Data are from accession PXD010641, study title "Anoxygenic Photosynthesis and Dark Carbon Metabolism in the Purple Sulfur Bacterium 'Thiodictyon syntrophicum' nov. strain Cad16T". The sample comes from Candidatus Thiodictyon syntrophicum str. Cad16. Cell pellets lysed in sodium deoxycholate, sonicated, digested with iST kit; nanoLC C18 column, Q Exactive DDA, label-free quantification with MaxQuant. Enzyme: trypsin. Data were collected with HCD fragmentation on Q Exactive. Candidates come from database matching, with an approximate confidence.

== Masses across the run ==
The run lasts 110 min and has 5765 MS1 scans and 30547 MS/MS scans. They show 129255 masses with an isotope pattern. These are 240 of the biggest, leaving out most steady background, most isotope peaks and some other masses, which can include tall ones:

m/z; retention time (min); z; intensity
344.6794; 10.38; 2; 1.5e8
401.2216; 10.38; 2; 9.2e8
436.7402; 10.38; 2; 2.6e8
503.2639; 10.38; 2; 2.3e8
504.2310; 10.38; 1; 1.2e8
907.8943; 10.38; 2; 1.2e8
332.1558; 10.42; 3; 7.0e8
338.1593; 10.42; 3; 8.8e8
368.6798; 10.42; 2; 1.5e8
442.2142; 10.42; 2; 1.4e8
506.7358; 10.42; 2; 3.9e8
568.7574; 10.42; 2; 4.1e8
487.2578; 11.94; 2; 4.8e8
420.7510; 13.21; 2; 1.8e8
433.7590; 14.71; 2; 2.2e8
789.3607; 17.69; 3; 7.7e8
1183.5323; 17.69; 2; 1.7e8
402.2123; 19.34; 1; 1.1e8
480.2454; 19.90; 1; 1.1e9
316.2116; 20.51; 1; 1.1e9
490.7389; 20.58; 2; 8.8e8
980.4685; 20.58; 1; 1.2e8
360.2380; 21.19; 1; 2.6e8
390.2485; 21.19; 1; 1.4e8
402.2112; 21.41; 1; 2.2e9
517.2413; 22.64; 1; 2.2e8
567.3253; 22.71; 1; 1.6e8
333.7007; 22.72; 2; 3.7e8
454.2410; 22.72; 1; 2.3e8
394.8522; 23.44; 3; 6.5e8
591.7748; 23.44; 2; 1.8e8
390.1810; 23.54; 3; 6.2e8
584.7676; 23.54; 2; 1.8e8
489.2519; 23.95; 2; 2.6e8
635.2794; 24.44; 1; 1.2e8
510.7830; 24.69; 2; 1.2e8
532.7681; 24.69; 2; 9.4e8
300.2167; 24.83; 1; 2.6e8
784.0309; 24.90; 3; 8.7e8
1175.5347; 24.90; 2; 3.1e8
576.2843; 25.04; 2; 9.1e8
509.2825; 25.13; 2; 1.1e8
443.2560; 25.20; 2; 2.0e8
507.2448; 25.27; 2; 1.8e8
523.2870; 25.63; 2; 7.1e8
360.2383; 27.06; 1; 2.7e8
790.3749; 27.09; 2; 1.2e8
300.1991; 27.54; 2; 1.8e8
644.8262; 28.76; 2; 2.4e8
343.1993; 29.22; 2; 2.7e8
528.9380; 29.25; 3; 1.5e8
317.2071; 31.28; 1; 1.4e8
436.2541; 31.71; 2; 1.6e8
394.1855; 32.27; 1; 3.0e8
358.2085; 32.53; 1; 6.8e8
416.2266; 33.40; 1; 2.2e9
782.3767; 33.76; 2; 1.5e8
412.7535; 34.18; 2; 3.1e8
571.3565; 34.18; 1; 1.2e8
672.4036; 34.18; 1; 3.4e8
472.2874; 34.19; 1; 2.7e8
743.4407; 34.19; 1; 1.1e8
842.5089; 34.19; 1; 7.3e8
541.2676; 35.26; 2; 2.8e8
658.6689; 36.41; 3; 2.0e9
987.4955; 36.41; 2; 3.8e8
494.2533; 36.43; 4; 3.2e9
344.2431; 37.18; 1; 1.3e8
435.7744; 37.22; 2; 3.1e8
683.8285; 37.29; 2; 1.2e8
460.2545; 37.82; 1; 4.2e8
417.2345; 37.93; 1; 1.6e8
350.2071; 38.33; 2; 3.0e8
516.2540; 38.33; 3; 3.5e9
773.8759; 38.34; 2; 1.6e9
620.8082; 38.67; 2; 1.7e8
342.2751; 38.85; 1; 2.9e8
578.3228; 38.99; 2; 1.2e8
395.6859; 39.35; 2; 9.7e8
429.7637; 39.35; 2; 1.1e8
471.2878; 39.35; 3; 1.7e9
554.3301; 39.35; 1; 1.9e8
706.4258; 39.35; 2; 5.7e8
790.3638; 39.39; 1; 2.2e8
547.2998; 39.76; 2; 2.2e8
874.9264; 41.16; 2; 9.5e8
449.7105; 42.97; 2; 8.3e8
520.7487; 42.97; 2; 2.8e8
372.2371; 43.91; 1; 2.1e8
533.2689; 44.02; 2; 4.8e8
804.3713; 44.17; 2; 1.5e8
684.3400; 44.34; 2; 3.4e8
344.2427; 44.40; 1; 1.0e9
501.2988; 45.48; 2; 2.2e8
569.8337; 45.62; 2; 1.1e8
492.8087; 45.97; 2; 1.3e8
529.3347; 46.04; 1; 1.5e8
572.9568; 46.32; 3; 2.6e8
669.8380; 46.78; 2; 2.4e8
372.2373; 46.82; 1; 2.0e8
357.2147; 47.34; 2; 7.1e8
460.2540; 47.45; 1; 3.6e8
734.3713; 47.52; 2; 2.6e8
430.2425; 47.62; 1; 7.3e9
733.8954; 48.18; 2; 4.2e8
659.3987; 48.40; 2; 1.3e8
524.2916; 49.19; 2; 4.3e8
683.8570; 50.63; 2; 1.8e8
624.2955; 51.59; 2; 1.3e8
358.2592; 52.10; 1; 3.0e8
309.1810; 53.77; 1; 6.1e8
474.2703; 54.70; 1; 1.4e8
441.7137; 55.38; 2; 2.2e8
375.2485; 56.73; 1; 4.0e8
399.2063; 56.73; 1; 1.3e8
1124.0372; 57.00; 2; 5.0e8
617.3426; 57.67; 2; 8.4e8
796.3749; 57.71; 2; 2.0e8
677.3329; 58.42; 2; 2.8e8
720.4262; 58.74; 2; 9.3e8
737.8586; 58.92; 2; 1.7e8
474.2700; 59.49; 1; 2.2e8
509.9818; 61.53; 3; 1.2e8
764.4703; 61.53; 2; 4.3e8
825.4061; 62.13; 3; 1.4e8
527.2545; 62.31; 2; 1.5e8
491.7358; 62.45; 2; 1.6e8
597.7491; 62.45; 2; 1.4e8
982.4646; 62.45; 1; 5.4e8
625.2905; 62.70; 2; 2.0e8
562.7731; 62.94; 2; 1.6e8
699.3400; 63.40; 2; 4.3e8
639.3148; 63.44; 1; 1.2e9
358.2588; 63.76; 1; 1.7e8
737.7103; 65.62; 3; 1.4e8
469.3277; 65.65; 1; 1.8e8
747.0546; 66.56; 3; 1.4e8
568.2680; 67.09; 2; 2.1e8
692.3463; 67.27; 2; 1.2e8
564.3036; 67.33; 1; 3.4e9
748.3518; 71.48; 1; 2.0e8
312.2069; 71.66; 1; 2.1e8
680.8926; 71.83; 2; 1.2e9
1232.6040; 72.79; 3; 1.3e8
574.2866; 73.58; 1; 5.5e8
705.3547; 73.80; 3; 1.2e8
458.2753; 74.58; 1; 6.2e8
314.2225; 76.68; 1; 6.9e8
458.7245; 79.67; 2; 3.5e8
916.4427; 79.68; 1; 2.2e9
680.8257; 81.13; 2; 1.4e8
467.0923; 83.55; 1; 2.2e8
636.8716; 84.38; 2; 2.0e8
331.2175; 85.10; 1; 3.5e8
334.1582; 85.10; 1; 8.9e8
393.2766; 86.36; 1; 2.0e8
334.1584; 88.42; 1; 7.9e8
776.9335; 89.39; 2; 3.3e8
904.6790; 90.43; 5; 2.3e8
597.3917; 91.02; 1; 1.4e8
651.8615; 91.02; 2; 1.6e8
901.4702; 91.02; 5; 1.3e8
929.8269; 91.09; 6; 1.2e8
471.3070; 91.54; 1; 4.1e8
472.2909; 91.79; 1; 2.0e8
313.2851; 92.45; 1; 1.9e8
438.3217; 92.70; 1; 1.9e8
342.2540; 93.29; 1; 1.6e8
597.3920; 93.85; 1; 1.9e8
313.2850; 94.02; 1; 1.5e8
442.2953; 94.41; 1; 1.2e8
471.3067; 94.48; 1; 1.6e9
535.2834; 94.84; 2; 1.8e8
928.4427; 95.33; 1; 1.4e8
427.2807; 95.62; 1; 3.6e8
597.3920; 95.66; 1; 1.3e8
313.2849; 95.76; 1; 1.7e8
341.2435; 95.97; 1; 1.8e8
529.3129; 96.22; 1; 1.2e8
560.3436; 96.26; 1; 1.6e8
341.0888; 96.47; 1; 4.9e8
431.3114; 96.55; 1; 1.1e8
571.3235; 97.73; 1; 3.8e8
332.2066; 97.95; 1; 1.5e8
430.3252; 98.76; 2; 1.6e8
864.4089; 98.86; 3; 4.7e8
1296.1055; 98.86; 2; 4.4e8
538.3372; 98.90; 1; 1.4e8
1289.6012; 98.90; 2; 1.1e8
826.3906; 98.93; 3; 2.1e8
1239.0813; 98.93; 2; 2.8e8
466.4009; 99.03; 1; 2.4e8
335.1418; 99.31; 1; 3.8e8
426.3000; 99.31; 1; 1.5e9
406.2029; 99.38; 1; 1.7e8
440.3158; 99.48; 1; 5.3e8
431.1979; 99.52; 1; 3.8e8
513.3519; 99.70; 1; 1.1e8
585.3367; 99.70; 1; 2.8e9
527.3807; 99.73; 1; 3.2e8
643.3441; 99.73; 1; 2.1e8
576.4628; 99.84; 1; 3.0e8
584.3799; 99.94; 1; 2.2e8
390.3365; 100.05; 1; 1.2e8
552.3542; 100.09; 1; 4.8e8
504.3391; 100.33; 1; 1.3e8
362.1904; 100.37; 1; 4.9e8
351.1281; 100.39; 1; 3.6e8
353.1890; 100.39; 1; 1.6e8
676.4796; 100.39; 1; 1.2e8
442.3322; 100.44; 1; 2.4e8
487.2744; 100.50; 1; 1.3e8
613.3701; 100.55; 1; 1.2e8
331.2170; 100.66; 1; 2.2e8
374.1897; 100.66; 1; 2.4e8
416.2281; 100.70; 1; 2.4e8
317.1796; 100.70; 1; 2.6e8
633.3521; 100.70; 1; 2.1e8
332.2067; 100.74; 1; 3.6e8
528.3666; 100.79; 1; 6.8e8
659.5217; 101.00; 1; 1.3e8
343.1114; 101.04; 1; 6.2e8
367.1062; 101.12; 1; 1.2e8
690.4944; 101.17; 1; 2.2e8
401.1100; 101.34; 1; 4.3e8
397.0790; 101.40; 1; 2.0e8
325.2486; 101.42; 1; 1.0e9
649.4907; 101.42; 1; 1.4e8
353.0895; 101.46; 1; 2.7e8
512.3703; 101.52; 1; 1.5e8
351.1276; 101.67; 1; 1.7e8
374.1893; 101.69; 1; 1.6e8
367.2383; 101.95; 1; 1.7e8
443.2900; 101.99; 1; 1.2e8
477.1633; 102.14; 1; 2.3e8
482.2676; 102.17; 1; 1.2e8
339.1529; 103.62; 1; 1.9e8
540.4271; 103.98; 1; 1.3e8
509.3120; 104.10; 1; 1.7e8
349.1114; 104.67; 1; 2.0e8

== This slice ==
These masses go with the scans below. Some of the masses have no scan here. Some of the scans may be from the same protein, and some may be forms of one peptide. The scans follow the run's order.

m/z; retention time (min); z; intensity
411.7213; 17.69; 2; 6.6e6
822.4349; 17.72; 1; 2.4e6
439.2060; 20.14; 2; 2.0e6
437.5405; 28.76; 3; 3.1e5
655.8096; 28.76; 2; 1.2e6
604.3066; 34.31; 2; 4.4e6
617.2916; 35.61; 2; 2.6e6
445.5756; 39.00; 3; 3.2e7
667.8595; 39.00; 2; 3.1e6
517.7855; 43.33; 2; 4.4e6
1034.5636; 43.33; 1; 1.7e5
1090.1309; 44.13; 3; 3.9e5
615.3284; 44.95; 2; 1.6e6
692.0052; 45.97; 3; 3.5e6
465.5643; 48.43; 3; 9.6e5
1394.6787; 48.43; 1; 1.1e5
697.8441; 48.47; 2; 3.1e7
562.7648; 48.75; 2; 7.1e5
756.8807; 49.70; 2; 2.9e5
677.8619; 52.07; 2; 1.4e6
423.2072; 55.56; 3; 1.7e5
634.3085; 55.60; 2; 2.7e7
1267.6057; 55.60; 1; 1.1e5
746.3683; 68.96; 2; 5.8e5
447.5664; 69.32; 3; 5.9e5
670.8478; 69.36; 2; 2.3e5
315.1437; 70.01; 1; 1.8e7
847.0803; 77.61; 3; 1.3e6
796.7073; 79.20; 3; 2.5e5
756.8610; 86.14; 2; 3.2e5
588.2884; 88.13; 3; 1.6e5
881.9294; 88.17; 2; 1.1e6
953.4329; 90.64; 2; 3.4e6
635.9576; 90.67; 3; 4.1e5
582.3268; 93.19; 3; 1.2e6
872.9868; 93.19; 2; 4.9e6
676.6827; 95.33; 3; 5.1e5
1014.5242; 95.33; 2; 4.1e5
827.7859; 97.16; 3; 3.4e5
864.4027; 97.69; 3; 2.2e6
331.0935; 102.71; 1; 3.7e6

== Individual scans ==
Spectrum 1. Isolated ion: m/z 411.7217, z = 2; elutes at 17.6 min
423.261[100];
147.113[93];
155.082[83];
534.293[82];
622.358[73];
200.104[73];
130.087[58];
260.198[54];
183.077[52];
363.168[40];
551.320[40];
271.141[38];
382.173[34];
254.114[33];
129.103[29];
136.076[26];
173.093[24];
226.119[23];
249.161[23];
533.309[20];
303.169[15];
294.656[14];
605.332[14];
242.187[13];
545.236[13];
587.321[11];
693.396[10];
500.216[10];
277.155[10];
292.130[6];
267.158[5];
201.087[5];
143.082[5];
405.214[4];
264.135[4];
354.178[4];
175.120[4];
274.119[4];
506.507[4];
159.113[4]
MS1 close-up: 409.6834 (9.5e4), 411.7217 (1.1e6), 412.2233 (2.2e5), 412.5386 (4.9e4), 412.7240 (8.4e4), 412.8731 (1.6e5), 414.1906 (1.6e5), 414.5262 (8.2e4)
Candidate sequences:
1) EAAQYLK: near certain, 99%
Assignments:
| m/z | ion |
|---|---|
| 129.103 | y1-18 |
| 130.087 | y1-17 |
| 136.076 | Imm-Y |
| 143.082 | internal AA |
| 147.113 | y1 |
| 173.093 | a2 |
| 183.077 | b2-18 |
| 200.104 | internal AQ |
| 201.087 | b2 |
| 242.187 | y2-18 |
| 249.161 | internal YL-28 |
| 254.114 | b3-18 |
| 260.198 | y2 |
| 264.135 | internal QY-28 |
| 271.141 | internal AAQ |
| 277.155 | internal YL |
| 292.130 | internal QY |
| 303.169 | y5-17^2 |
| 363.168 | internal AQY |
| 382.173 | b4-18 |
| 405.214 | internal QYL |
| 423.261 | y3 |
| 533.309 | y4-18 |
| 534.293 | y4-17 |
| 545.236 | b5-18 |
| 551.320 | y4 |
| 605.332 | y5-17 |
| 622.358 | y5 |
| 693.396 | y6 |

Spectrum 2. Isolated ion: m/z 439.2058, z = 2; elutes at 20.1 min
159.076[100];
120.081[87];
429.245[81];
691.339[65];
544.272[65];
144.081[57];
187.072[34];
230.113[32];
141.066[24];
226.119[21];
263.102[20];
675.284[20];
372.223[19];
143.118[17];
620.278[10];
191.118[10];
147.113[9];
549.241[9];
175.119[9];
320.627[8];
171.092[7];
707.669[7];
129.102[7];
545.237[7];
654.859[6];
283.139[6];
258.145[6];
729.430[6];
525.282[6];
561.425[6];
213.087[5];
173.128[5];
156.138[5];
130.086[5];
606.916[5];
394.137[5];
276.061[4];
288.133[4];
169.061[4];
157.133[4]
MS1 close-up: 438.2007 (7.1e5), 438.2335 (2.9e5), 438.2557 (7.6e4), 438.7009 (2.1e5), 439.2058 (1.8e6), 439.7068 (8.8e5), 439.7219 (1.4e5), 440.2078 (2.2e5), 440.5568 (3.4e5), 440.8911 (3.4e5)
Candidate sequences:
1) DAFDGPQK: near certain, 99%
Assignments:
| m/z | ion |
|---|---|
| 120.081 | Imm-F |
| 129.102 | y1-18 |
| 130.086 | y1-17 |
| 147.113 | y1 |
| 159.076 | a2 |
| 169.061 | b2-18 |
| 187.072 | b2 |
| 226.119 | internal PQ |
| 258.145 | y2-17 |
| 263.102 | internal FD |
| 283.139 | internal GPQ |
| 372.223 | y3 |
| 429.245 | y4 |
| 544.272 | y5 |
| 691.339 | y6 |

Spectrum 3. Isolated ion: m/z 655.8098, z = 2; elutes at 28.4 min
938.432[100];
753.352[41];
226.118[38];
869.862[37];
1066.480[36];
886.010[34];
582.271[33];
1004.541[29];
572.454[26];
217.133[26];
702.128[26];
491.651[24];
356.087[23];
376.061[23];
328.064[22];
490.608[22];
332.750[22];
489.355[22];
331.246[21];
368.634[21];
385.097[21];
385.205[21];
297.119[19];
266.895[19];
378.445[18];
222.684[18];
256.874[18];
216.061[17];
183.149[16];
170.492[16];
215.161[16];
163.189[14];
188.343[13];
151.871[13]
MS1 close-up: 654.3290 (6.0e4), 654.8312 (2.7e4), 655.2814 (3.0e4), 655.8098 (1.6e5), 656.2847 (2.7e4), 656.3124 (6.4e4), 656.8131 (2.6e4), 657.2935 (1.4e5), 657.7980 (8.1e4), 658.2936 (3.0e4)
Candidate sequences:
1) FPQGQYTDQAR: very likely, 90%
Assignments:
| m/z | ion |
|---|---|
| 217.133 | a2 |
| 582.271 | y10^2 |
| 753.352 | y6 |
| 938.432 | y8 |
| 1066.480 | y9 |

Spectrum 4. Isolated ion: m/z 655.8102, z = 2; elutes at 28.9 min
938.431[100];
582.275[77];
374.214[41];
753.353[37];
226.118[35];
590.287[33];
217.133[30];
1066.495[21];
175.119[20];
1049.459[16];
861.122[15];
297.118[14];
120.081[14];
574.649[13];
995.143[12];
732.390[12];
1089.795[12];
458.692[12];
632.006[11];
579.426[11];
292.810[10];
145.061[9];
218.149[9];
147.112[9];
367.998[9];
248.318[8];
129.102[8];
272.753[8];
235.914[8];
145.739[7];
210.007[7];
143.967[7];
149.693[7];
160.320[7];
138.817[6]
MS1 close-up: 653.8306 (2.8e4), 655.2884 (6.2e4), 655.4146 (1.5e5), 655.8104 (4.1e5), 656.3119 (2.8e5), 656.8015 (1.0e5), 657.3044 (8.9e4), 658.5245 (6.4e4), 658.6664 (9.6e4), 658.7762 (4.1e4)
Same precursor as scan 3. The peaks in common include that scan's y6, y8, y9 and y10^2.
Candidate sequences:
1) FPQGQYTDQAR: near certain, 99%
Assignments:
| m/z | ion |
|---|---|
| 120.081 | Imm-F |
| 175.119 | y1 |
| 217.133 | a2 |
| 226.118 | internal PQ |
| 374.214 | y3 |
| 582.275 | y10^2 |
| 590.287 | y5 |
| 753.353 | y6 |
| 938.431 | y8 |
| 1049.459 | y9-17 |
| 1066.495 | y9 |

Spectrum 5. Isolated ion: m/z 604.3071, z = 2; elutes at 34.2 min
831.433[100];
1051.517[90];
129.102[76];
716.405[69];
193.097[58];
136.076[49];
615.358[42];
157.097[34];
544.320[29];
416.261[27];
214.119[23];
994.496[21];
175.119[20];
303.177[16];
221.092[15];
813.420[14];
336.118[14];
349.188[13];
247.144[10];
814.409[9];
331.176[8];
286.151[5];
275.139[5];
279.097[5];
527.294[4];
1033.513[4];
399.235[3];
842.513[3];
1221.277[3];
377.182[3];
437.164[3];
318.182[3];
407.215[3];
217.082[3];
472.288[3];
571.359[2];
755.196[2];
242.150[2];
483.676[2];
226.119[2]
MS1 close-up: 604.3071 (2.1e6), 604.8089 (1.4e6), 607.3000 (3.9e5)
Candidate sequences:
1) GVGYDTAQLQR: near certain, 99%
Assignments:
| m/z | ion |
|---|---|
| 129.102 | a2 |
| 136.076 | Imm-Y |
| 157.097 | b2 |
| 175.119 | y1 |
| 193.097 | internal GY-28 |
| 214.119 | b3 |
| 217.082 | internal DT |
| 221.092 | internal GY |
| 242.150 | internal QL |
| 279.097 | internal YD |
| 286.151 | y2-17 |
| 303.177 | y2 |
| 336.118 | internal GYD |
| 349.188 | a4 |
| 377.182 | b4 |
| 399.235 | y3-17 |
| 407.215 | y7-18^2 |
| 416.261 | y3 |
| 437.164 | internal GYDT |
| 527.294 | y4-17 |
| 544.320 | y4 |
| 615.358 | y5 |
| 716.405 | y6 |
| 813.420 | y7-18 |
| 814.409 | y7-17 |
| 831.433 | y7 |
| 994.496 | y8 |
| 1051.517 | y9 |

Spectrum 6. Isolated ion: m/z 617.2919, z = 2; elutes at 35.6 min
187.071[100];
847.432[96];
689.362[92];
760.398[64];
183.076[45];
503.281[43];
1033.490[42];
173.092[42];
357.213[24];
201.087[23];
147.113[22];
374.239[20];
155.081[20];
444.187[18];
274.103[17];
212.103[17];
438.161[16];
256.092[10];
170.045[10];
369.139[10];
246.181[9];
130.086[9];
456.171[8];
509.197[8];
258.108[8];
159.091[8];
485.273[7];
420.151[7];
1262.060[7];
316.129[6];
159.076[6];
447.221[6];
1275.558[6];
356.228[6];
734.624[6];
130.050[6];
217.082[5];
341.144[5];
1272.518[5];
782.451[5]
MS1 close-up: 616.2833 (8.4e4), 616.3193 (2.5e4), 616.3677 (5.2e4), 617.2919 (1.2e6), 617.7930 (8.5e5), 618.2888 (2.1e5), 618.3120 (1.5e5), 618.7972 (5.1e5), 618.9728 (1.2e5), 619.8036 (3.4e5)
Candidate sequences:
1) EAGESAWEQVK: near certain, 99%
Assignments:
| m/z | ion |
|---|---|
| 130.086 | y1-17 |
| 147.113 | y1 |
| 159.076 | internal SA |
| 159.091 | Imm-W |
| 173.092 | a2 |
| 183.076 | b2-18 |
| 187.071 | internal GE |
| 201.087 | b2 |
| 217.082 | internal ES |
| 246.181 | y2 |
| 256.092 | internal GES-18 |
| 258.108 | b3 |
| 274.103 | internal GES |
| 316.129 | internal WE |
| 356.228 | y3-18 |
| 357.213 | y3-17 |
| 369.139 | b4-18 |
| 374.239 | y3 |
| 444.187 | internal WEQ |
| 456.171 | b5-18 |
| 485.273 | y4-18 |
| 503.281 | y4 |
| 689.362 | y5 |
| 760.398 | y6 |
| 847.432 | y7 |
| 1033.490 | y9 |

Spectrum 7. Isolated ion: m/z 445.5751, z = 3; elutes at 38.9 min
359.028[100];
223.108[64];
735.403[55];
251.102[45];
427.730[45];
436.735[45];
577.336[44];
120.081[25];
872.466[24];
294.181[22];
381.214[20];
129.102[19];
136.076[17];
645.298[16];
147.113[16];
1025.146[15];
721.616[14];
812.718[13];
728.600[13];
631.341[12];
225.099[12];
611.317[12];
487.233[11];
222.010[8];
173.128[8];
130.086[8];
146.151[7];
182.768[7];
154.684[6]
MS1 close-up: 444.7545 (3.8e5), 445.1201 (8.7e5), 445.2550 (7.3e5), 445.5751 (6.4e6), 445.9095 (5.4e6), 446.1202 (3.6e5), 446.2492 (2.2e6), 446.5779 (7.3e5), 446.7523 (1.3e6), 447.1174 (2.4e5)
Candidate sequences:
1) ISYVHSAPVSFK: near certain, 99%
Assignments:
| m/z | ion |
|---|---|
| 120.081 | Imm-F |
| 129.102 | y1-18 |
| 130.086 | y1-17 |
| 136.076 | Imm-Y |
| 147.113 | y1 |
| 173.128 | a2 |
| 223.108 | internal SY-28 |
| 225.099 | internal HS |
| 251.102 | internal SY |
| 294.181 | y2 |
| 381.214 | y3 |
| 427.730 | y8-18^2 |
| 436.735 | y8^2 |
| 487.233 | internal SYVH |
| 577.336 | y5 |
| 611.317 | y11^2 |
| 631.341 | y6-17 |
| 735.403 | y7 |
| 872.466 | y8 |

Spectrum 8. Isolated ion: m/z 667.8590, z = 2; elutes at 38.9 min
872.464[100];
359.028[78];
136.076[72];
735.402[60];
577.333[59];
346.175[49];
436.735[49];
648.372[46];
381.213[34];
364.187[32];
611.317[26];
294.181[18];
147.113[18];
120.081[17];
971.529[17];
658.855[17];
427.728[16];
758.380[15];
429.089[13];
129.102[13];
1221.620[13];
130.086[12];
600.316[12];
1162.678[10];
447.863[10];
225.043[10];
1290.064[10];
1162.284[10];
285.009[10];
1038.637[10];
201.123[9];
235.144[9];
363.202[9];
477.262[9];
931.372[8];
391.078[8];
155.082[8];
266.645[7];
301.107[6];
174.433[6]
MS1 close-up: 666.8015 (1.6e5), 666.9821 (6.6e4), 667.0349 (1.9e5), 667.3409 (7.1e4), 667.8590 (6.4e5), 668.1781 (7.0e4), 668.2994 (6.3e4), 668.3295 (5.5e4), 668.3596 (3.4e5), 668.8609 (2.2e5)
The same neutral mass as scan 7, in a different charge state and at about the same time. Shared peaks include that scan's y1, y2, y3, y5, y7, y8, y8^2 and y11^2.
Candidate sequences:
1) ISYVHSAPVSFK: near certain, 99%
Assignments:
| m/z | ion |
|---|---|
| 120.081 | Imm-F |
| 129.102 | y1-18 |
| 130.086 | y1-17 |
| 136.076 | Imm-Y |
| 147.113 | y1 |
| 201.123 | b2 |
| 294.181 | y2 |
| 346.175 | b3-18 |
| 363.202 | y3-18 |
| 364.187 | b3 |
| 381.213 | y3 |
| 427.728 | y8-18^2 |
| 436.735 | y8^2 |
| 477.262 | y9-18^2 |
| 577.333 | y5 |
| 600.316 | b5 |
| 611.317 | y11^2 |
| 648.372 | y6 |
| 658.855 | p-18^2 |
| 735.402 | y7 |
| 758.380 | b7 |
| 872.464 | y8 |
| 971.529 | y9 |
| 1221.620 | y11 |

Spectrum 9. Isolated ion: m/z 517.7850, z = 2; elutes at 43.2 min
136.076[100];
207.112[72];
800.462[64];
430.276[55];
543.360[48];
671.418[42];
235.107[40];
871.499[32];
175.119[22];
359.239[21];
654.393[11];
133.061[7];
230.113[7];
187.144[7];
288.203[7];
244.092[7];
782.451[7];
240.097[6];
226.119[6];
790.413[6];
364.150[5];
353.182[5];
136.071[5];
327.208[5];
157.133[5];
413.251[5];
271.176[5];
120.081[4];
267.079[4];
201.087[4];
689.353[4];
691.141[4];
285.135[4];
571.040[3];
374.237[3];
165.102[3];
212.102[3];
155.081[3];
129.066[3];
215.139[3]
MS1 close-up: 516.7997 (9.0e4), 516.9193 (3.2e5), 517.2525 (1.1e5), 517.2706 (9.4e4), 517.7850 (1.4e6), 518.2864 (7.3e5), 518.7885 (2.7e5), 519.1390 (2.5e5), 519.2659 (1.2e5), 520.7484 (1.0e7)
Candidate sequences:
1) YAEQLAALR: near certain, 99%
Assignments:
| m/z | ion |
|---|---|
| 136.076 | Imm-Y |
| 175.119 | y1 |
| 201.087 | internal AE |
| 207.112 | a2 |
| 235.107 | b2 |
| 271.176 | y2-17 |
| 288.203 | y2 |
| 359.239 | y3 |
| 364.150 | b3 |
| 413.251 | y4-17 |
| 430.276 | y4 |
| 543.360 | y5 |
| 654.393 | y6-17 |
| 671.418 | y6 |
| 782.451 | y7-18 |
| 800.462 | y7 |
| 871.499 | y8 |

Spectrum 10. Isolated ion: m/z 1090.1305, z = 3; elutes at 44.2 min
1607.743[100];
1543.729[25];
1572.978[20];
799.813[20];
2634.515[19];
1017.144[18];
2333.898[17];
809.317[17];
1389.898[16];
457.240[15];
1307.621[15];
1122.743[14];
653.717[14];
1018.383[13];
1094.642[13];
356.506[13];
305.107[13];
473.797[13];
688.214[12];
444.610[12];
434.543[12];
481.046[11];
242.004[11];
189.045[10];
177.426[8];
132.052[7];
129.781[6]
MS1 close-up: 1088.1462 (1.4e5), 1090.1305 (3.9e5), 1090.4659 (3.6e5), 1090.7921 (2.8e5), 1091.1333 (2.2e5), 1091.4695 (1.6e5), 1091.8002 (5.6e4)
Candidate sequences: no confident match

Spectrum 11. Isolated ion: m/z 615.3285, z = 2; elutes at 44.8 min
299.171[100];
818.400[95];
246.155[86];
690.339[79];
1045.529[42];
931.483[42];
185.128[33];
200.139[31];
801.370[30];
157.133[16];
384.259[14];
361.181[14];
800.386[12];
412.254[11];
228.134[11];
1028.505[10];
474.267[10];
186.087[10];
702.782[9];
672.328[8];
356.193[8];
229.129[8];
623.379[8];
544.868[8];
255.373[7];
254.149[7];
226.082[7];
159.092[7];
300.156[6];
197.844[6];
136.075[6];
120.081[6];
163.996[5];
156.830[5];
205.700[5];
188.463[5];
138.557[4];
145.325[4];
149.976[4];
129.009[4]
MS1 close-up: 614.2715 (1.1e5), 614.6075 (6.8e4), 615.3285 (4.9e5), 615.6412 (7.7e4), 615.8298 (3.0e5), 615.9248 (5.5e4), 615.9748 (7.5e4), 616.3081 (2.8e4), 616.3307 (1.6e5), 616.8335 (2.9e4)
Candidate sequences:
1) IANIQSELDAR: near certain, 99%
Assignments:
| m/z | ion |
|---|---|
| 157.133 | a2 |
| 185.128 | b2 |
| 186.087 | internal AN |
| 200.139 | internal NI-28 |
| 228.134 | internal NI |
| 229.129 | y2-17 |
| 246.155 | y2 |
| 299.171 | b3 |
| 300.156 | internal LDA |
| 356.193 | internal NIQ |
| 361.181 | y3 |
| 384.259 | a4 |
| 412.254 | b4 |
| 474.267 | y4 |
| 672.328 | y6-18 |
| 690.339 | y6 |
| 800.386 | y7-18 |
| 801.370 | y7-17 |
| 818.400 | y7 |
| 931.483 | y8 |
| 1028.505 | y9-17 |
| 1045.529 | y9 |

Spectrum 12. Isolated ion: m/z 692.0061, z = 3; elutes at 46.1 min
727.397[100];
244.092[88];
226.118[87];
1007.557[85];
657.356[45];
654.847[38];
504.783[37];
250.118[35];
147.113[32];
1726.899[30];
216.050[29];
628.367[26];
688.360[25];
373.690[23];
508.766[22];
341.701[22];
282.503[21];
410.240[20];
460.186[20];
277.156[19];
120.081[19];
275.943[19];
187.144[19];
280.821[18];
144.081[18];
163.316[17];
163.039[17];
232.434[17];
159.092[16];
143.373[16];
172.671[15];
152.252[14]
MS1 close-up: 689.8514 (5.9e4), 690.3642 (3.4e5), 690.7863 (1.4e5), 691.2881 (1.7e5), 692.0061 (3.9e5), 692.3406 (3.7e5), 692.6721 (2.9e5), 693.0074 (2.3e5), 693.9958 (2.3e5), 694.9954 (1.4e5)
Candidate sequences: unassigned

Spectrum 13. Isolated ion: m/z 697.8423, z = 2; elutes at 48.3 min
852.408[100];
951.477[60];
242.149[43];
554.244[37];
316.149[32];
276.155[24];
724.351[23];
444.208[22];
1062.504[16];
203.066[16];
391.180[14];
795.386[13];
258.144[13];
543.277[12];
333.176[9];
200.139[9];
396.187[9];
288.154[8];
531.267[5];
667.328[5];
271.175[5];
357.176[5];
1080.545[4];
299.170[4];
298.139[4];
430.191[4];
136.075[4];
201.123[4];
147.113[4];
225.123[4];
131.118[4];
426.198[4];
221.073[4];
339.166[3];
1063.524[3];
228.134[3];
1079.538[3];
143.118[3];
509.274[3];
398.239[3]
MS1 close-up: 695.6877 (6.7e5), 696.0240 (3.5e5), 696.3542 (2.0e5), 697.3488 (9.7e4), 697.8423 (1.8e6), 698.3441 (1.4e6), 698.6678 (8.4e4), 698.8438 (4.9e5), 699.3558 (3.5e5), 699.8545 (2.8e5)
Candidate sequences:
1) SDIQVGAGIYDEK: near certain, 99%
Assignments:
| m/z | ion |
|---|---|
| 136.075 | Imm-Y |
| 147.113 | y1 |
| 200.139 | internal QV-28 |
| 203.066 | b2 |
| 228.134 | internal QV |
| 242.149 | internal IQ |
| 258.144 | y2-18 |
| 276.155 | y2 |
| 288.154 | a3 |
| 298.139 | b3-18 |
| 299.170 | internal GAGI |
| 316.149 | b3 |
| 357.176 | internal DIQ |
| 391.180 | y3 |
| 398.239 | internal IQVG |
| 426.198 | b4-18 |
| 444.208 | b4 |
| 531.267 | y10-18^2 |
| 543.277 | b5 |
| 554.244 | y4 |
| 667.328 | y5 |
| 724.351 | y6 |
| 795.386 | y7 |
| 852.408 | y8 |
| 951.477 | y9 |
| 1062.504 | y10-17 |
| 1079.538 | y10 |
| 1080.545 | y10 M+1 |

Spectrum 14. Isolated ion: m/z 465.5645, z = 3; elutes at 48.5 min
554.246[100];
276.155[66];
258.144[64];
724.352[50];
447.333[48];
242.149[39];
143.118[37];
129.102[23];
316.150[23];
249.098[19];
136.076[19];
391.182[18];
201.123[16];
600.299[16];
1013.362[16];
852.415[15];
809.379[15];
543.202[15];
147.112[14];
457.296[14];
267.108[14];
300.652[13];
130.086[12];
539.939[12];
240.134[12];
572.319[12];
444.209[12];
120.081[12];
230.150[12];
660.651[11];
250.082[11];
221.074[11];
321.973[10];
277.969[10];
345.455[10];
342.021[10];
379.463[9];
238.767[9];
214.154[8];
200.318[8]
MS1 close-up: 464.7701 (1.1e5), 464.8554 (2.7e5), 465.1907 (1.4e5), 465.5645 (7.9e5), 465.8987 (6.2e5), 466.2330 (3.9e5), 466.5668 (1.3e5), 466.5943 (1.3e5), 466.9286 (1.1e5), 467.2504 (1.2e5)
Same neutral mass as scan 13, at another charge and at about the same time. Shared peaks include that scan's b3, b4, y1, y2, y3, y4, y6 and y8.
Candidate sequences:
1) SDIQVGAGIYDEK: near certain, 98%
Assignments:
| m/z | ion |
|---|---|
| 129.102 | y1-18 |
| 130.086 | y1-17 |
| 136.076 | Imm-Y |
| 147.112 | y1 |
| 214.154 | internal IQ-28 |
| 242.149 | internal IQ |
| 258.144 | y2-18 |
| 276.155 | y2 |
| 316.150 | b3 |
| 391.182 | y3 |
| 444.209 | b4 |
| 554.246 | y4 |
| 600.299 | b6 |
| 724.352 | y6 |
| 852.415 | y8 |

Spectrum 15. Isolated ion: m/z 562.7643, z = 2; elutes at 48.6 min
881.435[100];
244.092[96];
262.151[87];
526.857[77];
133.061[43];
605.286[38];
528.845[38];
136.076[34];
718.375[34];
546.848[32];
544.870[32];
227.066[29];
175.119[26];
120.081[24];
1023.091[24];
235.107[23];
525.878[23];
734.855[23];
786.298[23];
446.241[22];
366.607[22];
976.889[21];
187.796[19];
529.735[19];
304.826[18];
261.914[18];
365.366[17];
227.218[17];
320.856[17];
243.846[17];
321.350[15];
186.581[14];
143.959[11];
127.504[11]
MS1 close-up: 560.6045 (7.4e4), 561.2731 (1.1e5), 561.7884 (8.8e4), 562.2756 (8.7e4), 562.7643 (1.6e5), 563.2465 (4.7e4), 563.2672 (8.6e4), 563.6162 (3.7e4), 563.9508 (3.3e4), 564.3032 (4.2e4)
Candidate sequences:
1) DQYLDIDSR: near certain, 99%
Assignments:
| m/z | ion |
|---|---|
| 136.076 | Imm-Y |
| 175.119 | y1 |
| 227.066 | b2-17 |
| 244.092 | b2 |
| 262.151 | y2 |
| 605.286 | y5 |
| 718.375 | y6 |
| 881.435 | y7 |

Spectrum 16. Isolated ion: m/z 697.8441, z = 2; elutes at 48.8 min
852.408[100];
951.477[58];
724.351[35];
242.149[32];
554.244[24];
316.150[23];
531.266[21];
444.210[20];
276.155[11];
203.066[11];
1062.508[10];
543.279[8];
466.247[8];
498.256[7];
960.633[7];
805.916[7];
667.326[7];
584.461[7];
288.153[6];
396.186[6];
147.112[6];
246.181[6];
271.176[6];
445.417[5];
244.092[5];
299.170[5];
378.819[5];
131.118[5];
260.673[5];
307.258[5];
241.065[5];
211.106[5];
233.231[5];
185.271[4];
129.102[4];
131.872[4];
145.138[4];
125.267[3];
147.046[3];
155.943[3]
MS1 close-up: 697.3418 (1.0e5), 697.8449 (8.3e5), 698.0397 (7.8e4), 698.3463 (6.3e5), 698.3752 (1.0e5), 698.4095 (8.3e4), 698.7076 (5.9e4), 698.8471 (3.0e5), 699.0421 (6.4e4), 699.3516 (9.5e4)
Same neutral mass as scan 14, at another charge and at about the same time. The peaks in common include scan 14's b3, b4, y1, y2, y4, y6 and y8.
Candidate sequences:
1) SDIQVGAGIYDEK: near certain, 99%
Assignments:
| m/z | ion |
|---|---|
| 129.102 | y1-18 |
| 147.112 | y1 |
| 203.066 | b2 |
| 242.149 | internal IQ |
| 276.155 | y2 |
| 288.153 | a3 |
| 299.170 | internal GAGI |
| 316.150 | b3 |
| 444.210 | b4 |
| 531.266 | y10-18^2 |
| 543.279 | b5 |
| 554.244 | y4 |
| 667.326 | y5 |
| 724.351 | y6 |
| 852.408 | y8 |
| 951.477 | y9 |
| 1062.508 | y10-17 |

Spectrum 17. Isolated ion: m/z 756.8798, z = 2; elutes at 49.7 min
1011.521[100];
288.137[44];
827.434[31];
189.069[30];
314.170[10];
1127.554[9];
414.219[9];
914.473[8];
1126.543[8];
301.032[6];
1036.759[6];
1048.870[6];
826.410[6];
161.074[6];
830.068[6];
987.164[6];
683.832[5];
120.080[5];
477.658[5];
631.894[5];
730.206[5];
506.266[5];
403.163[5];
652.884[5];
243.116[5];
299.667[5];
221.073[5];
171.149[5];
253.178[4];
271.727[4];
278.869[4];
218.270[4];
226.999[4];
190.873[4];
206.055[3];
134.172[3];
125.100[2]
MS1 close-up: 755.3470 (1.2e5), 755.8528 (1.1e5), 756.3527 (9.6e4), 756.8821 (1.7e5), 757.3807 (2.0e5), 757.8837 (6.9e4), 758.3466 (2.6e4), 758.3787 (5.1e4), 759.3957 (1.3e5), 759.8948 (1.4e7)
Candidate sequences:
1) GMVVDPSPGAANLER: very likely, 90%
Assignments:
| m/z | ion |
|---|---|
| 161.074 | a2 |
| 189.069 | b2 |
| 288.137 | b3 |
| 314.170 | internal VVD |
| 414.219 | y8^2 |
| 506.266 | y10^2 |
| 827.434 | y8 |
| 914.473 | y9 |
| 1011.521 | y10 |
| 1126.543 | y11 |
| 1127.554 | y11 M+1 |

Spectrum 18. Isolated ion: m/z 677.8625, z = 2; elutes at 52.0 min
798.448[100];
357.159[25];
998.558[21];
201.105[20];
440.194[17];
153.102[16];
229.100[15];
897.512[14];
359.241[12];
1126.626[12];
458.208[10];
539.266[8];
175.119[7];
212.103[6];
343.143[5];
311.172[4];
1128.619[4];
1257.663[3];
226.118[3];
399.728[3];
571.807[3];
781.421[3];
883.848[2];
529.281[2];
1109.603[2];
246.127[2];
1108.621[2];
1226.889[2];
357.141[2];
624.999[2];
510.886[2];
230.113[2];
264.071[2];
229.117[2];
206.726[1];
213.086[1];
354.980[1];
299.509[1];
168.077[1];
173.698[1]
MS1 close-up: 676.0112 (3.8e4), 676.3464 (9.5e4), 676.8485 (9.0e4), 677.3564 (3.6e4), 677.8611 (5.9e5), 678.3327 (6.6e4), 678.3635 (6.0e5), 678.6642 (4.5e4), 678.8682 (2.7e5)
Candidate sequences:
1) PMQTVPQVDLAR: near certain, 99%
Assignments:
| m/z | ion |
|---|---|
| 175.119 | y1 |
| 201.105 | a2 |
| 212.103 | internal QT-18 |
| 226.118 | internal PQ |
| 229.100 | b2 |
| 229.117 | internal DL |
| 230.113 | internal QT |
| 357.159 | b3 |
| 359.241 | y3 |
| 399.728 | y7^2 |
| 440.194 | b4-18 |
| 458.208 | b4 |
| 539.266 | b5-18 |
| 781.421 | y7-17 |
| 798.448 | y7 |
| 897.512 | y8 |
| 998.558 | y9 |
| 1108.621 | y10-18 |
| 1109.603 | y10-17 |
| 1126.626 | y10 |
| 1257.663 | y11 |

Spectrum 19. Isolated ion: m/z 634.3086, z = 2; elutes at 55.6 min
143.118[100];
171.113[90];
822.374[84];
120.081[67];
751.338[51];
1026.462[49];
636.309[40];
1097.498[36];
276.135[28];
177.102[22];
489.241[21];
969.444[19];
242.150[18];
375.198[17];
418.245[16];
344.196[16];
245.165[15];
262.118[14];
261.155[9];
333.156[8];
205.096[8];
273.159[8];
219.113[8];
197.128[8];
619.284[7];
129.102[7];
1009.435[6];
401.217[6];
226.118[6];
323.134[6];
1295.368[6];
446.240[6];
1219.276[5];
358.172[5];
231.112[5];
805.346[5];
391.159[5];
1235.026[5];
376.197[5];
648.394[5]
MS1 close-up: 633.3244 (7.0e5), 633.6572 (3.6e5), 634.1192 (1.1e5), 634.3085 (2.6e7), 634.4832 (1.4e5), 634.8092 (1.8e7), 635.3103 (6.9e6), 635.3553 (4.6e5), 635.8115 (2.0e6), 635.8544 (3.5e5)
Candidate sequences:
1) GLAGFADFNNNK: near certain, 99%
Assignments:
| m/z | ion |
|---|---|
| 120.081 | Imm-F |
| 129.102 | y1-18 |
| 143.118 | a2 |
| 171.113 | b2 |
| 177.102 | internal GF-28 |
| 205.096 | internal GF |
| 219.113 | internal FA |
| 242.150 | b3 |
| 261.155 | y2 |
| 262.118 | internal FN |
| 276.135 | internal AGF |
| 358.172 | y3-17 |
| 375.198 | y3 |
| 391.159 | internal GFAD |
| 418.245 | a5 |
| 446.240 | b5 |
| 489.241 | y4 |
| 619.284 | y5-17 |
| 636.309 | y5 |
| 751.338 | y6 |
| 805.346 | y7-17 |
| 822.374 | y7 |
| 969.444 | y8 |
| 1009.435 | y9-17 |
| 1026.462 | y9 |
| 1097.498 | y10 |

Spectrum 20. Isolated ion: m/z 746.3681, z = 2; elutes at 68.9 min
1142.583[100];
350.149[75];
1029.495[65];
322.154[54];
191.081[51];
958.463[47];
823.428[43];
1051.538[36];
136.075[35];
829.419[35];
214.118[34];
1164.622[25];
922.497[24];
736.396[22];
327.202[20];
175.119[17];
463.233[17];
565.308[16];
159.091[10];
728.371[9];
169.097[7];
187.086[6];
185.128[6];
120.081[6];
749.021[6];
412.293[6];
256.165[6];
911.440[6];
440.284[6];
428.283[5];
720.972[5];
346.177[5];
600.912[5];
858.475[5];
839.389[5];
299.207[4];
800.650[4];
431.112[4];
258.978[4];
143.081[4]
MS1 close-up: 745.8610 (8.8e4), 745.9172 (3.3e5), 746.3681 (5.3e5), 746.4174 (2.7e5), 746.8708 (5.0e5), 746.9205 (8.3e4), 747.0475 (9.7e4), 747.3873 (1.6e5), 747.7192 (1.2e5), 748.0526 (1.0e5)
Candidate sequences:
1) YWLAETYYVQR: near certain, 99%
Assignments:
| m/z | ion |
|---|---|
| 136.075 | Imm-Y |
| 159.091 | Imm-W |
| 175.119 | y1 |
| 185.128 | internal LA |
| 322.154 | a2 |
| 350.149 | b2 |
| 463.233 | b3 |
| 565.308 | y4 |
| 728.371 | y5 |
| 829.419 | y6 |
| 958.463 | y7 |
| 1029.495 | y8 |
| 1142.583 | y9 |

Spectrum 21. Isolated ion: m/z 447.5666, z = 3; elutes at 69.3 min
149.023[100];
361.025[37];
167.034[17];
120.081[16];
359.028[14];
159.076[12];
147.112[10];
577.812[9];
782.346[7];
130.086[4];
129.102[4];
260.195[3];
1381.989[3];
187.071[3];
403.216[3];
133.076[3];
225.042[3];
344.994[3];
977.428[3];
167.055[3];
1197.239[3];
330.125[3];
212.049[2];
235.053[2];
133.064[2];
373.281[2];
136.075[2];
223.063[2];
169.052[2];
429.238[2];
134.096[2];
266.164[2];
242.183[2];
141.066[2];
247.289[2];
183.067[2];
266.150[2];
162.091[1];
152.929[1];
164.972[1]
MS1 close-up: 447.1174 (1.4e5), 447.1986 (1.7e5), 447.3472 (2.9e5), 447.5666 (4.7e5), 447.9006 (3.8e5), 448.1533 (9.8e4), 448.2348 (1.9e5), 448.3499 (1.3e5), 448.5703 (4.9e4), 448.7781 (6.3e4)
Candidate sequences:
1) DAYRDAFELLK: very likely, 85%
2) another sequence or form: long shot, 15%
Assignments:
| m/z | ion |
|---|---|
| 120.081 | Imm-F |
| 129.102 | y1-18 |
| 130.086 | y1-17 |
| 136.075 | Imm-Y |
| 147.112 | y1 |
| 159.076 | a2 |
| 187.071 | b2 |
| 242.183 | y2-18 |
| 260.195 | y2 |
| 373.281 | y3 |
| 577.812 | y9^2 |

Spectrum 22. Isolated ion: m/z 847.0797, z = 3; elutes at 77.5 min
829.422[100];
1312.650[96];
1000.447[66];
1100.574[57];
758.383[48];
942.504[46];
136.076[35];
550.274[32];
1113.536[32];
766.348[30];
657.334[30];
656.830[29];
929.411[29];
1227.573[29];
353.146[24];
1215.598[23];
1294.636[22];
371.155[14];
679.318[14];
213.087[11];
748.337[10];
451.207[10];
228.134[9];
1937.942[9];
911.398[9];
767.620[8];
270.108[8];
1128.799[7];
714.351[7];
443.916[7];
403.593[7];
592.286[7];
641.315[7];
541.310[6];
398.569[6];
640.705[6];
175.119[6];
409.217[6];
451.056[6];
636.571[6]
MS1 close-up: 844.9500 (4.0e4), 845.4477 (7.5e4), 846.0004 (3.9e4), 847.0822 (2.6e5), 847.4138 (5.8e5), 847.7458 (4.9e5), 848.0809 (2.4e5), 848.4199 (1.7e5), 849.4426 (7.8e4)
Candidate sequences:
1) GAHNAVESYALNPDGTIATTFSFR: near certain, 99%
Assignments:
| m/z | ion |
|---|---|
| 136.076 | Imm-Y |
| 175.119 | y1 |
| 213.087 | internal PD |
| 228.134 | internal LN |
| 270.108 | internal PDG |
| 371.155 | internal PDGT |
| 409.217 | y3 |
| 451.207 | b5 |
| 550.274 | b6 |
| 656.830 | y12^2 |
| 657.334 | y5 |
| 679.318 | b7 |
| 748.337 | b8-18 |
| 758.383 | y6 |
| 766.348 | b8 |
| 829.422 | y7 |
| 911.398 | b9-18 |
| 929.411 | b9 |
| 942.504 | y8 |
| 1000.447 | b10 |
| 1100.574 | y10 |
| 1113.536 | b11 |
| 1215.598 | y11 |
| 1227.573 | b12 |
| 1294.636 | y12-18 |
| 1312.650 | y12 |

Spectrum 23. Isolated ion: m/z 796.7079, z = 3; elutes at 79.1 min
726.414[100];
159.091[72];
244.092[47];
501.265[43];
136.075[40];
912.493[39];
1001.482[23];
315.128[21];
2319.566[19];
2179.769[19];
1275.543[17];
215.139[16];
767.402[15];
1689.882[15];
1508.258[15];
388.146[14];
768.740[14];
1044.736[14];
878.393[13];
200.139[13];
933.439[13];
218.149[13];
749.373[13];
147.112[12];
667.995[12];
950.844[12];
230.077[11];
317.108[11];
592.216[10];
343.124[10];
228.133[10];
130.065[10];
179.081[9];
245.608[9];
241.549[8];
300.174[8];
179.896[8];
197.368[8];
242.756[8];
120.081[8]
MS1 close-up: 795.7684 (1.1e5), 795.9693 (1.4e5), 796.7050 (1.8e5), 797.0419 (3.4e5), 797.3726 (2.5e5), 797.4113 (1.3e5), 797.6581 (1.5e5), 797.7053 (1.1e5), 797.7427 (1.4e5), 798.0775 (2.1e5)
Candidate sequences:
1) ASDNPNGGWVEYWWPKPGEAK: very likely, 90%
Assignments:
| m/z | ion |
|---|---|
| 136.075 | Imm-Y |
| 147.112 | y1 |
| 159.091 | Imm-W |
| 200.139 | y2-18 |
| 218.149 | y2 |
| 230.077 | internal DN |
| 317.108 | internal SDN |
| 388.146 | b4 |
| 501.265 | y5 |
| 726.414 | y7 |
| 912.493 | y8 |

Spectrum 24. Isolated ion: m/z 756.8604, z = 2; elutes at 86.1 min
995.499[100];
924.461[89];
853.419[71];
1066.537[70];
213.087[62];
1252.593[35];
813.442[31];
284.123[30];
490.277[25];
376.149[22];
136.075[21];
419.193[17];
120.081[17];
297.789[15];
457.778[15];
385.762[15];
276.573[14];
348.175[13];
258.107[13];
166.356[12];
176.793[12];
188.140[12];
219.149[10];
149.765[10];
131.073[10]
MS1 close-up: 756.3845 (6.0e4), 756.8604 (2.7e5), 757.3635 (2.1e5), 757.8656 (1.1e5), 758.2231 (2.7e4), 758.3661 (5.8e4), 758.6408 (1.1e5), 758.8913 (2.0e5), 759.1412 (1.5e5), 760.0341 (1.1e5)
Candidate sequences:
1) YPDAAAAFTDLMAR: near certain, 99%
Assignments:
| m/z | ion |
|---|---|
| 120.081 | Imm-F |
| 136.075 | Imm-Y |
| 213.087 | internal PD |
| 258.107 | internal DAA |
| 284.123 | internal PDA |
| 376.149 | b3 |
| 490.277 | y4 |
| 853.419 | y7 |
| 924.461 | y8 |
| 995.499 | y9 |
| 1066.537 | y10 |
| 1252.593 | y12 |

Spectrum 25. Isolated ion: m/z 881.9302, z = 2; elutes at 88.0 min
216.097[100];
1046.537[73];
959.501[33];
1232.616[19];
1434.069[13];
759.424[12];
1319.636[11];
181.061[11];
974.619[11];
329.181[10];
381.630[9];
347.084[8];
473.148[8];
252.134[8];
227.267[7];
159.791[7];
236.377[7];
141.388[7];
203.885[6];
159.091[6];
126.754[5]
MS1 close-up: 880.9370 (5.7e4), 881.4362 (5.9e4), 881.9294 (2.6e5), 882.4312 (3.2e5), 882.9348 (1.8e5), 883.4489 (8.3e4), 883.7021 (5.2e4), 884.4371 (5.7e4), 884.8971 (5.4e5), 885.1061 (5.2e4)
Candidate sequences:
1) SQLDSWSAEIDALEAK: very likely, 90%
Assignments:
| m/z | ion |
|---|---|
| 159.091 | Imm-W |
| 216.097 | b2 |
| 329.181 | b3 |
| 759.424 | y7 |
| 959.501 | y9 |
| 1046.537 | y10 |
| 1232.616 | y11 |
| 1319.636 | y12 |

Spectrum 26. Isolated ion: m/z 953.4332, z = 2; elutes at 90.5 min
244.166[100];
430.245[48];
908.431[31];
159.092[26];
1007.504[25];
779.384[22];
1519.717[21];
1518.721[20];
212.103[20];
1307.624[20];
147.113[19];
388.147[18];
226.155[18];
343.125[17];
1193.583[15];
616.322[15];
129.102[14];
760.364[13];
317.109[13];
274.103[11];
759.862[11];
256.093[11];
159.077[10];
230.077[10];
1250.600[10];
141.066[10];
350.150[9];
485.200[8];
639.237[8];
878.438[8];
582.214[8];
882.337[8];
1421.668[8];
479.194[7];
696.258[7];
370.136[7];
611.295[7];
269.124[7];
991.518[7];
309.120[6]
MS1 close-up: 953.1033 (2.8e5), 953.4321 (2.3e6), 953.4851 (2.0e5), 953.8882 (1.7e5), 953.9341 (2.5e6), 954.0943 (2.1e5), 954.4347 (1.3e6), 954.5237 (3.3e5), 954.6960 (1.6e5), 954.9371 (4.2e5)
Against scan 23, this peptide measures about 482.25 Da lighter. Shared peaks include scan 23's b4 and y1. Moved by the same mass: that scan's y7 to 244.166 (y2 here), y8 to 430.245 (y3 here).
Candidate sequences:
1) ASDNPNGGWVEYWWPK: near certain, 99%
Assignments:
| m/z | ion |
|---|---|
| 129.102 | y1-18 |
| 141.066 | b2-18 |
| 147.113 | y1 |
| 159.077 | b2 |
| 159.092 | Imm-W |
| 212.103 | internal NP |
| 226.155 | y2-18 |
| 230.077 | internal DN |
| 244.166 | y2 |
| 256.093 | b3-18 |
| 269.124 | internal PNG |
| 274.103 | b3 |
| 317.109 | internal SDN |
| 350.150 | internal YW |
| 370.136 | b4-18 |
| 388.147 | b4 |
| 430.245 | y3 |
| 479.194 | internal EYW |
| 485.200 | b5 |
| 582.214 | b6-17 |
| 611.295 | internal PNGGWV |
| 616.322 | y4 |
| 639.237 | b7-17 |
| 696.258 | b8-17 |
| 759.862 | y12^2 |
| 760.364 | y12^2 M+1 |
| 779.384 | y5 |
| 882.337 | b9-17 |
| 908.431 | y6 |
| 1007.504 | y7 |
| 1193.583 | y8 |
| 1250.600 | y9 |
| 1307.624 | y10 |
| 1421.668 | y11 |
| 1518.721 | y12 |
| 1519.717 | y12 M+1 |

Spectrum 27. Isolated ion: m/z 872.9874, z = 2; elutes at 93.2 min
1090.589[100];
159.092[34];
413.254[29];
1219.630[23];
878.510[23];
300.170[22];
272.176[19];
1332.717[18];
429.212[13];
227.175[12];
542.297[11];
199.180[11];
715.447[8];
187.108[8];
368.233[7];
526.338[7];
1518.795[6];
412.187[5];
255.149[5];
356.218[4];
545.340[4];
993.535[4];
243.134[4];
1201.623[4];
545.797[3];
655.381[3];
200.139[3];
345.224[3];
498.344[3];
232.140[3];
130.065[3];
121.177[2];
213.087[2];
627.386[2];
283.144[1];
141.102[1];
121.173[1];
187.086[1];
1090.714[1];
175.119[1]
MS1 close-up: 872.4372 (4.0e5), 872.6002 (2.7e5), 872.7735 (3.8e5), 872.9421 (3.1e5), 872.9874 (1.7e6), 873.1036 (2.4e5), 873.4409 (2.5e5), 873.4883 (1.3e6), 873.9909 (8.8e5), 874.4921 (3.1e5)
Candidate sequences:
1) IIWLEPDYGITVIGR: near certain, 99%
Assignments:
| m/z | ion |
|---|---|
| 159.092 | Imm-W |
| 175.119 | y1 |
| 199.180 | a2 |
| 213.087 | internal PD |
| 227.175 | b2 |
| 232.140 | y2 |
| 243.134 | internal LE |
| 272.176 | internal IW-28 |
| 300.170 | internal IW |
| 345.224 | y3 |
| 413.254 | b3 |
| 429.212 | internal WLE |
| 498.344 | a4 |
| 526.338 | b4 |
| 542.297 | internal IWLE |
| 545.340 | y5 |
| 545.797 | y10^2 |
| 627.386 | a5 |
| 655.381 | b5 |
| 715.447 | y7 |
| 878.510 | y8 |
| 993.535 | y9 |
| 1090.589 | y10 |
| 1201.623 | y11-18 |
| 1219.630 | y11 |
| 1332.717 | y12 |
| 1518.795 | y13 |

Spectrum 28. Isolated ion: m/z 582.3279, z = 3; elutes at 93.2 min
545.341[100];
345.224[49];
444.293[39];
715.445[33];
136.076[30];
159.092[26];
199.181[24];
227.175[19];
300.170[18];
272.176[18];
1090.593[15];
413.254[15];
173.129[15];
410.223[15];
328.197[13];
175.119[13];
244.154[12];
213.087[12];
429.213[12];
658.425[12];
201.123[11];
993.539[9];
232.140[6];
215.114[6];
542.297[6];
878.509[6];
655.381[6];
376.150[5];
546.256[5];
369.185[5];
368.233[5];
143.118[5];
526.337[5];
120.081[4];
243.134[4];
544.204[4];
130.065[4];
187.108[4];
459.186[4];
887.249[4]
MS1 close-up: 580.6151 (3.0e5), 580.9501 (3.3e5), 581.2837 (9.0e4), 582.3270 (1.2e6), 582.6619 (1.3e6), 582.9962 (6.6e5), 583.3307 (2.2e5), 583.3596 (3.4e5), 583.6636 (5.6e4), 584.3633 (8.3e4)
The same neutral mass as scan 27, at another charge and at about the same time. The peaks in common include scan 27's y1, y2, y3, y5, y7, y8, y9 and y10.
Candidate sequences:
1) IIWLEPDYGITVIGR: near certain, 99%
Assignments:
| m/z | ion |
|---|---|
| 136.076 | Imm-Y |
| 159.092 | Imm-W |
| 173.129 | internal TV-28 |
| 175.119 | y1 |
| 199.181 | a2 |
| 201.123 | internal TV |
| 213.087 | internal PD |
| 215.114 | y2-17 |
| 227.175 | b2 |
| 232.140 | y2 |
| 243.134 | internal LE |
| 272.176 | internal IW-28 |
| 300.170 | internal IW |
| 328.197 | y3-17 |
| 345.224 | y3 |
| 376.150 | internal PDY |
| 413.254 | b3 |
| 429.213 | internal WLE |
| 444.293 | y4 |
| 526.337 | b4 |
| 542.297 | internal IWLE |
| 545.341 | y5 |
| 546.256 | internal PDYGI |
| 655.381 | b5 |
| 658.425 | y6 |
| 715.445 | y7 |
| 878.509 | y8 |
| 993.539 | y9 |
| 1090.593 | y10 |

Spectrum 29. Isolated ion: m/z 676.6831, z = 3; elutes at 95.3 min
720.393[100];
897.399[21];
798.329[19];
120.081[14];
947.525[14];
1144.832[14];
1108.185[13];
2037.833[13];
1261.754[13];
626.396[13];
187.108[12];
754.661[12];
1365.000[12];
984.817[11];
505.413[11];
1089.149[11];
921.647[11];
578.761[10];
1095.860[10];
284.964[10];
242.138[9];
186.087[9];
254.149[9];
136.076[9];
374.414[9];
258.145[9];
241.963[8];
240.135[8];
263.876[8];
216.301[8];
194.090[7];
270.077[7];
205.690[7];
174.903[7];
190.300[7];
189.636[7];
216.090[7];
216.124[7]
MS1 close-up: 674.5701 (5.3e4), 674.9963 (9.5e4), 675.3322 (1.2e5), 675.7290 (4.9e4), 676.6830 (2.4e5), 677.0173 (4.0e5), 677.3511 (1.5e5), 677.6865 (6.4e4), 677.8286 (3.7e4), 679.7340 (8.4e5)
Candidate sequences:
1) FM[Oxidation]GPWYVIANIPTFVEK: very likely, 90%
Assignments:
| m/z | ion |
|---|---|
| 120.081 | Imm-F |
| 136.076 | Imm-Y |
| 258.145 | y2-18 |
| 720.393 | y6 |
| 798.329 | b6 |
| 897.399 | b7 |
| 947.525 | y8 |

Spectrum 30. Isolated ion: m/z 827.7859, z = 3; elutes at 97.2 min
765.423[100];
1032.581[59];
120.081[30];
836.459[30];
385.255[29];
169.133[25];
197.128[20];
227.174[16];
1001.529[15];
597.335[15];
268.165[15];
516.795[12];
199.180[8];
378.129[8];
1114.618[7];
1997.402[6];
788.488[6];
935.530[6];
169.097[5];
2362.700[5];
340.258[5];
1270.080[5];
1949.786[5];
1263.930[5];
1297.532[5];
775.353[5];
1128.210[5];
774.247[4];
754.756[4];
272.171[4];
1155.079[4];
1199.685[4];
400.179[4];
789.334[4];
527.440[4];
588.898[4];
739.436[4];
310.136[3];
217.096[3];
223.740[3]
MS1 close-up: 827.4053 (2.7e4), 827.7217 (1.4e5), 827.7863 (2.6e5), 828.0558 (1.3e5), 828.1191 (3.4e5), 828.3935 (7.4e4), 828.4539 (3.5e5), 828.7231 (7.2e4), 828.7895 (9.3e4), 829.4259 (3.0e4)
Candidate sequences:
1) LLLQGVDFDLFSTPVAPAPDLPR: near certain, 99%
Assignments:
| m/z | ion |
|---|---|
| 120.081 | Imm-F |
| 169.097 | internal AP |
| 169.133 | internal PV-28 |
| 197.128 | internal PV |
| 199.180 | a2 |
| 227.174 | b2 |
| 268.165 | internal PVA |
| 272.171 | y2 |
| 340.258 | b3 |
| 378.129 | internal DFD |
| 385.255 | y3 |
| 400.179 | internal QGVD |
| 516.795 | y10^2 |
| 597.335 | y5 |
| 739.436 | b7 |
| 765.423 | y7 |
| 836.459 | y8 |
| 935.530 | y9 |
| 1001.529 | b9 |
| 1032.581 | y10 |
| 1114.618 | b10 |

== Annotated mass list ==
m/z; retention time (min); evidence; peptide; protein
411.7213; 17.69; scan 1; EAAQYLK; Calcium:proton antiporter (A0A2K8U523)
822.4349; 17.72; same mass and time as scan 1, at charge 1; EAAQYLK; Calcium:proton antiporter (A0A2K8U523)
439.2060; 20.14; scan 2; DAFDGPQK; Outer membrane lipoprotein Blc (A0A2K8UDS6)
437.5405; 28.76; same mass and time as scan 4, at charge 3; FPQGQYTDQAR; cpoB
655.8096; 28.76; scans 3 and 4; FPQGQYTDQAR; cpoB
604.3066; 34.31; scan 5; GVGYDTAQLQR; Outer membrane lipoprotein Blc (A0A2K8UDS6)
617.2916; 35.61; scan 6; EAGESAWEQVK; Coiled coil domain-containing protein (A0A2K8U8M2)
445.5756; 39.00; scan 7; ISYVHSAPVSFK; Calcium:proton antiporter (A0A2K8U523)
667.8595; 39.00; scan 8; ISYVHSAPVSFK; Calcium:proton antiporter (A0A2K8U523)
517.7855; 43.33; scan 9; YAEQLAALR; Coiled coil domain-containing protein (A0A2K8U8M2)
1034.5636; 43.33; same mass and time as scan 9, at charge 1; YAEQLAALR; Coiled coil domain-containing protein (A0A2K8U8M2)
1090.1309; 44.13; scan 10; no label; -
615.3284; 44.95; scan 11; IANIQSELDAR; cpoB
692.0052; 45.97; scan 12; no label; -
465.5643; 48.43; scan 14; SDIQVGAGIYDEK; Calcium:proton antiporter (A0A2K8U523)
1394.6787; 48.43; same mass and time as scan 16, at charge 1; SDIQVGAGIYDEK; Calcium:proton antiporter (A0A2K8U523)
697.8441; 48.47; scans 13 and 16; SDIQVGAGIYDEK; Calcium:proton antiporter (A0A2K8U523)
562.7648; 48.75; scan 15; DQYLDIDSR; cpoB
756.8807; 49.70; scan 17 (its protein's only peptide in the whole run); GMVVDPSPGAANLER; argS (rests on one peptide)
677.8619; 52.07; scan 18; PMQTVPQVDLAR; Outer membrane lipoprotein Blc (A0A2K8UDS6)
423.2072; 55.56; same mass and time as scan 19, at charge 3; GLAGFADFNNNK; Calcium:proton antiporter (A0A2K8U523)
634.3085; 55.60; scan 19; GLAGFADFNNNK; Calcium:proton antiporter (A0A2K8U523)
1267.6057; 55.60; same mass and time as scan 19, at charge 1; GLAGFADFNNNK; Calcium:proton antiporter (A0A2K8U523)
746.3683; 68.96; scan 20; YWLAETYYVQR; cpoB
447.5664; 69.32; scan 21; DAYRDAFELLK; cpoB
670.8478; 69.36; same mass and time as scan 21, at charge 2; DAYRDAFELLK; cpoB
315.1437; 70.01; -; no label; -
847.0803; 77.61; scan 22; GAHNAVESYALNPDGTIATTFSFR; Outer membrane lipoprotein Blc (A0A2K8UDS6)
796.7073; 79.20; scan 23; ASDNPNGGWVEYWWPKPGEAK; Calcium:proton antiporter (A0A2K8U523)
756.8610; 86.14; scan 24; YPDAAAAFTDLMAR; cpoB
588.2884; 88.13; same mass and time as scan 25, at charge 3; SQLDSWSAEIDALEAK; Coiled coil domain-containing protein (A0A2K8U8M2)
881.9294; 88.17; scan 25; SQLDSWSAEIDALEAK; Coiled coil domain-containing protein (A0A2K8U8M2)
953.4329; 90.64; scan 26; ASDNPNGGWVEYWWPK; Calcium:proton antiporter (A0A2K8U523)
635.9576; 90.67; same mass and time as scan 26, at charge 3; ASDNPNGGWVEYWWPK; Calcium:proton antiporter (A0A2K8U523)
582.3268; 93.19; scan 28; IIWLEPDYGITVIGR; Outer membrane lipoprotein Blc (A0A2K8UDS6)
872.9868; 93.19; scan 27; IIWLEPDYGITVIGR; Outer membrane lipoprotein Blc (A0A2K8UDS6)
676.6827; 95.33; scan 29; FM[Oxidation]GPWYVIANIPTFVEK; Outer membrane lipoprotein Blc (A0A2K8UDS6)
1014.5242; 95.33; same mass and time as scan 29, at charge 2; FM[Oxidation]GPWYVIANIPTFVEK; Outer membrane lipoprotein Blc (A0A2K8UDS6)
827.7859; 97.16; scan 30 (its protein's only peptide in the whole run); LLLQGVDFDLFSTPVAPAPDLPR; Glycosyl transferase (A0A2K8UA61) (rests on one peptide)
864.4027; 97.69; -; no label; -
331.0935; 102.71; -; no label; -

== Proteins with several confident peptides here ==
- Scans 1, 7, 8, 13, 14, 16, 19, 23 and 26: 6 peptides of Calcium:proton antiporter (THSYN_06805, A0A2K8U523, Candidatus Thiodictyon). These scans cover residues 48-54, 57-68, 121-141 and 146-170 of its 191 residues.
- Scans 2, 5, 18, 22, 27, 28 and 29: 6 peptides of Outer membrane lipoprotein Blc (THSYN_24140, A0A2K8UDS6, Candidatus Thiodictyon). These scans cover residues 26-78, 80-87, 118-132 and 161-171 of its 176 residues.
- Scans 3, 4, 11, 15, 20, 21 and 24: 6 peptides of Cell division coordinator CpoB (cpoB, A0A2K8UBK6, Candidatus Thiodictyon). These scans cover residues 82-90, 168-178, 182-217 and 246-256 of its 296 residues.
- Scans 6, 9 and 25: 3 peptides of Coiled coil domain-containing protein (THSYN_14070, A0A2K8U8M2, Candidatus Thiodictyon). These scans cover residues 13-28, 40-48 and 63-73 of its 96 residues.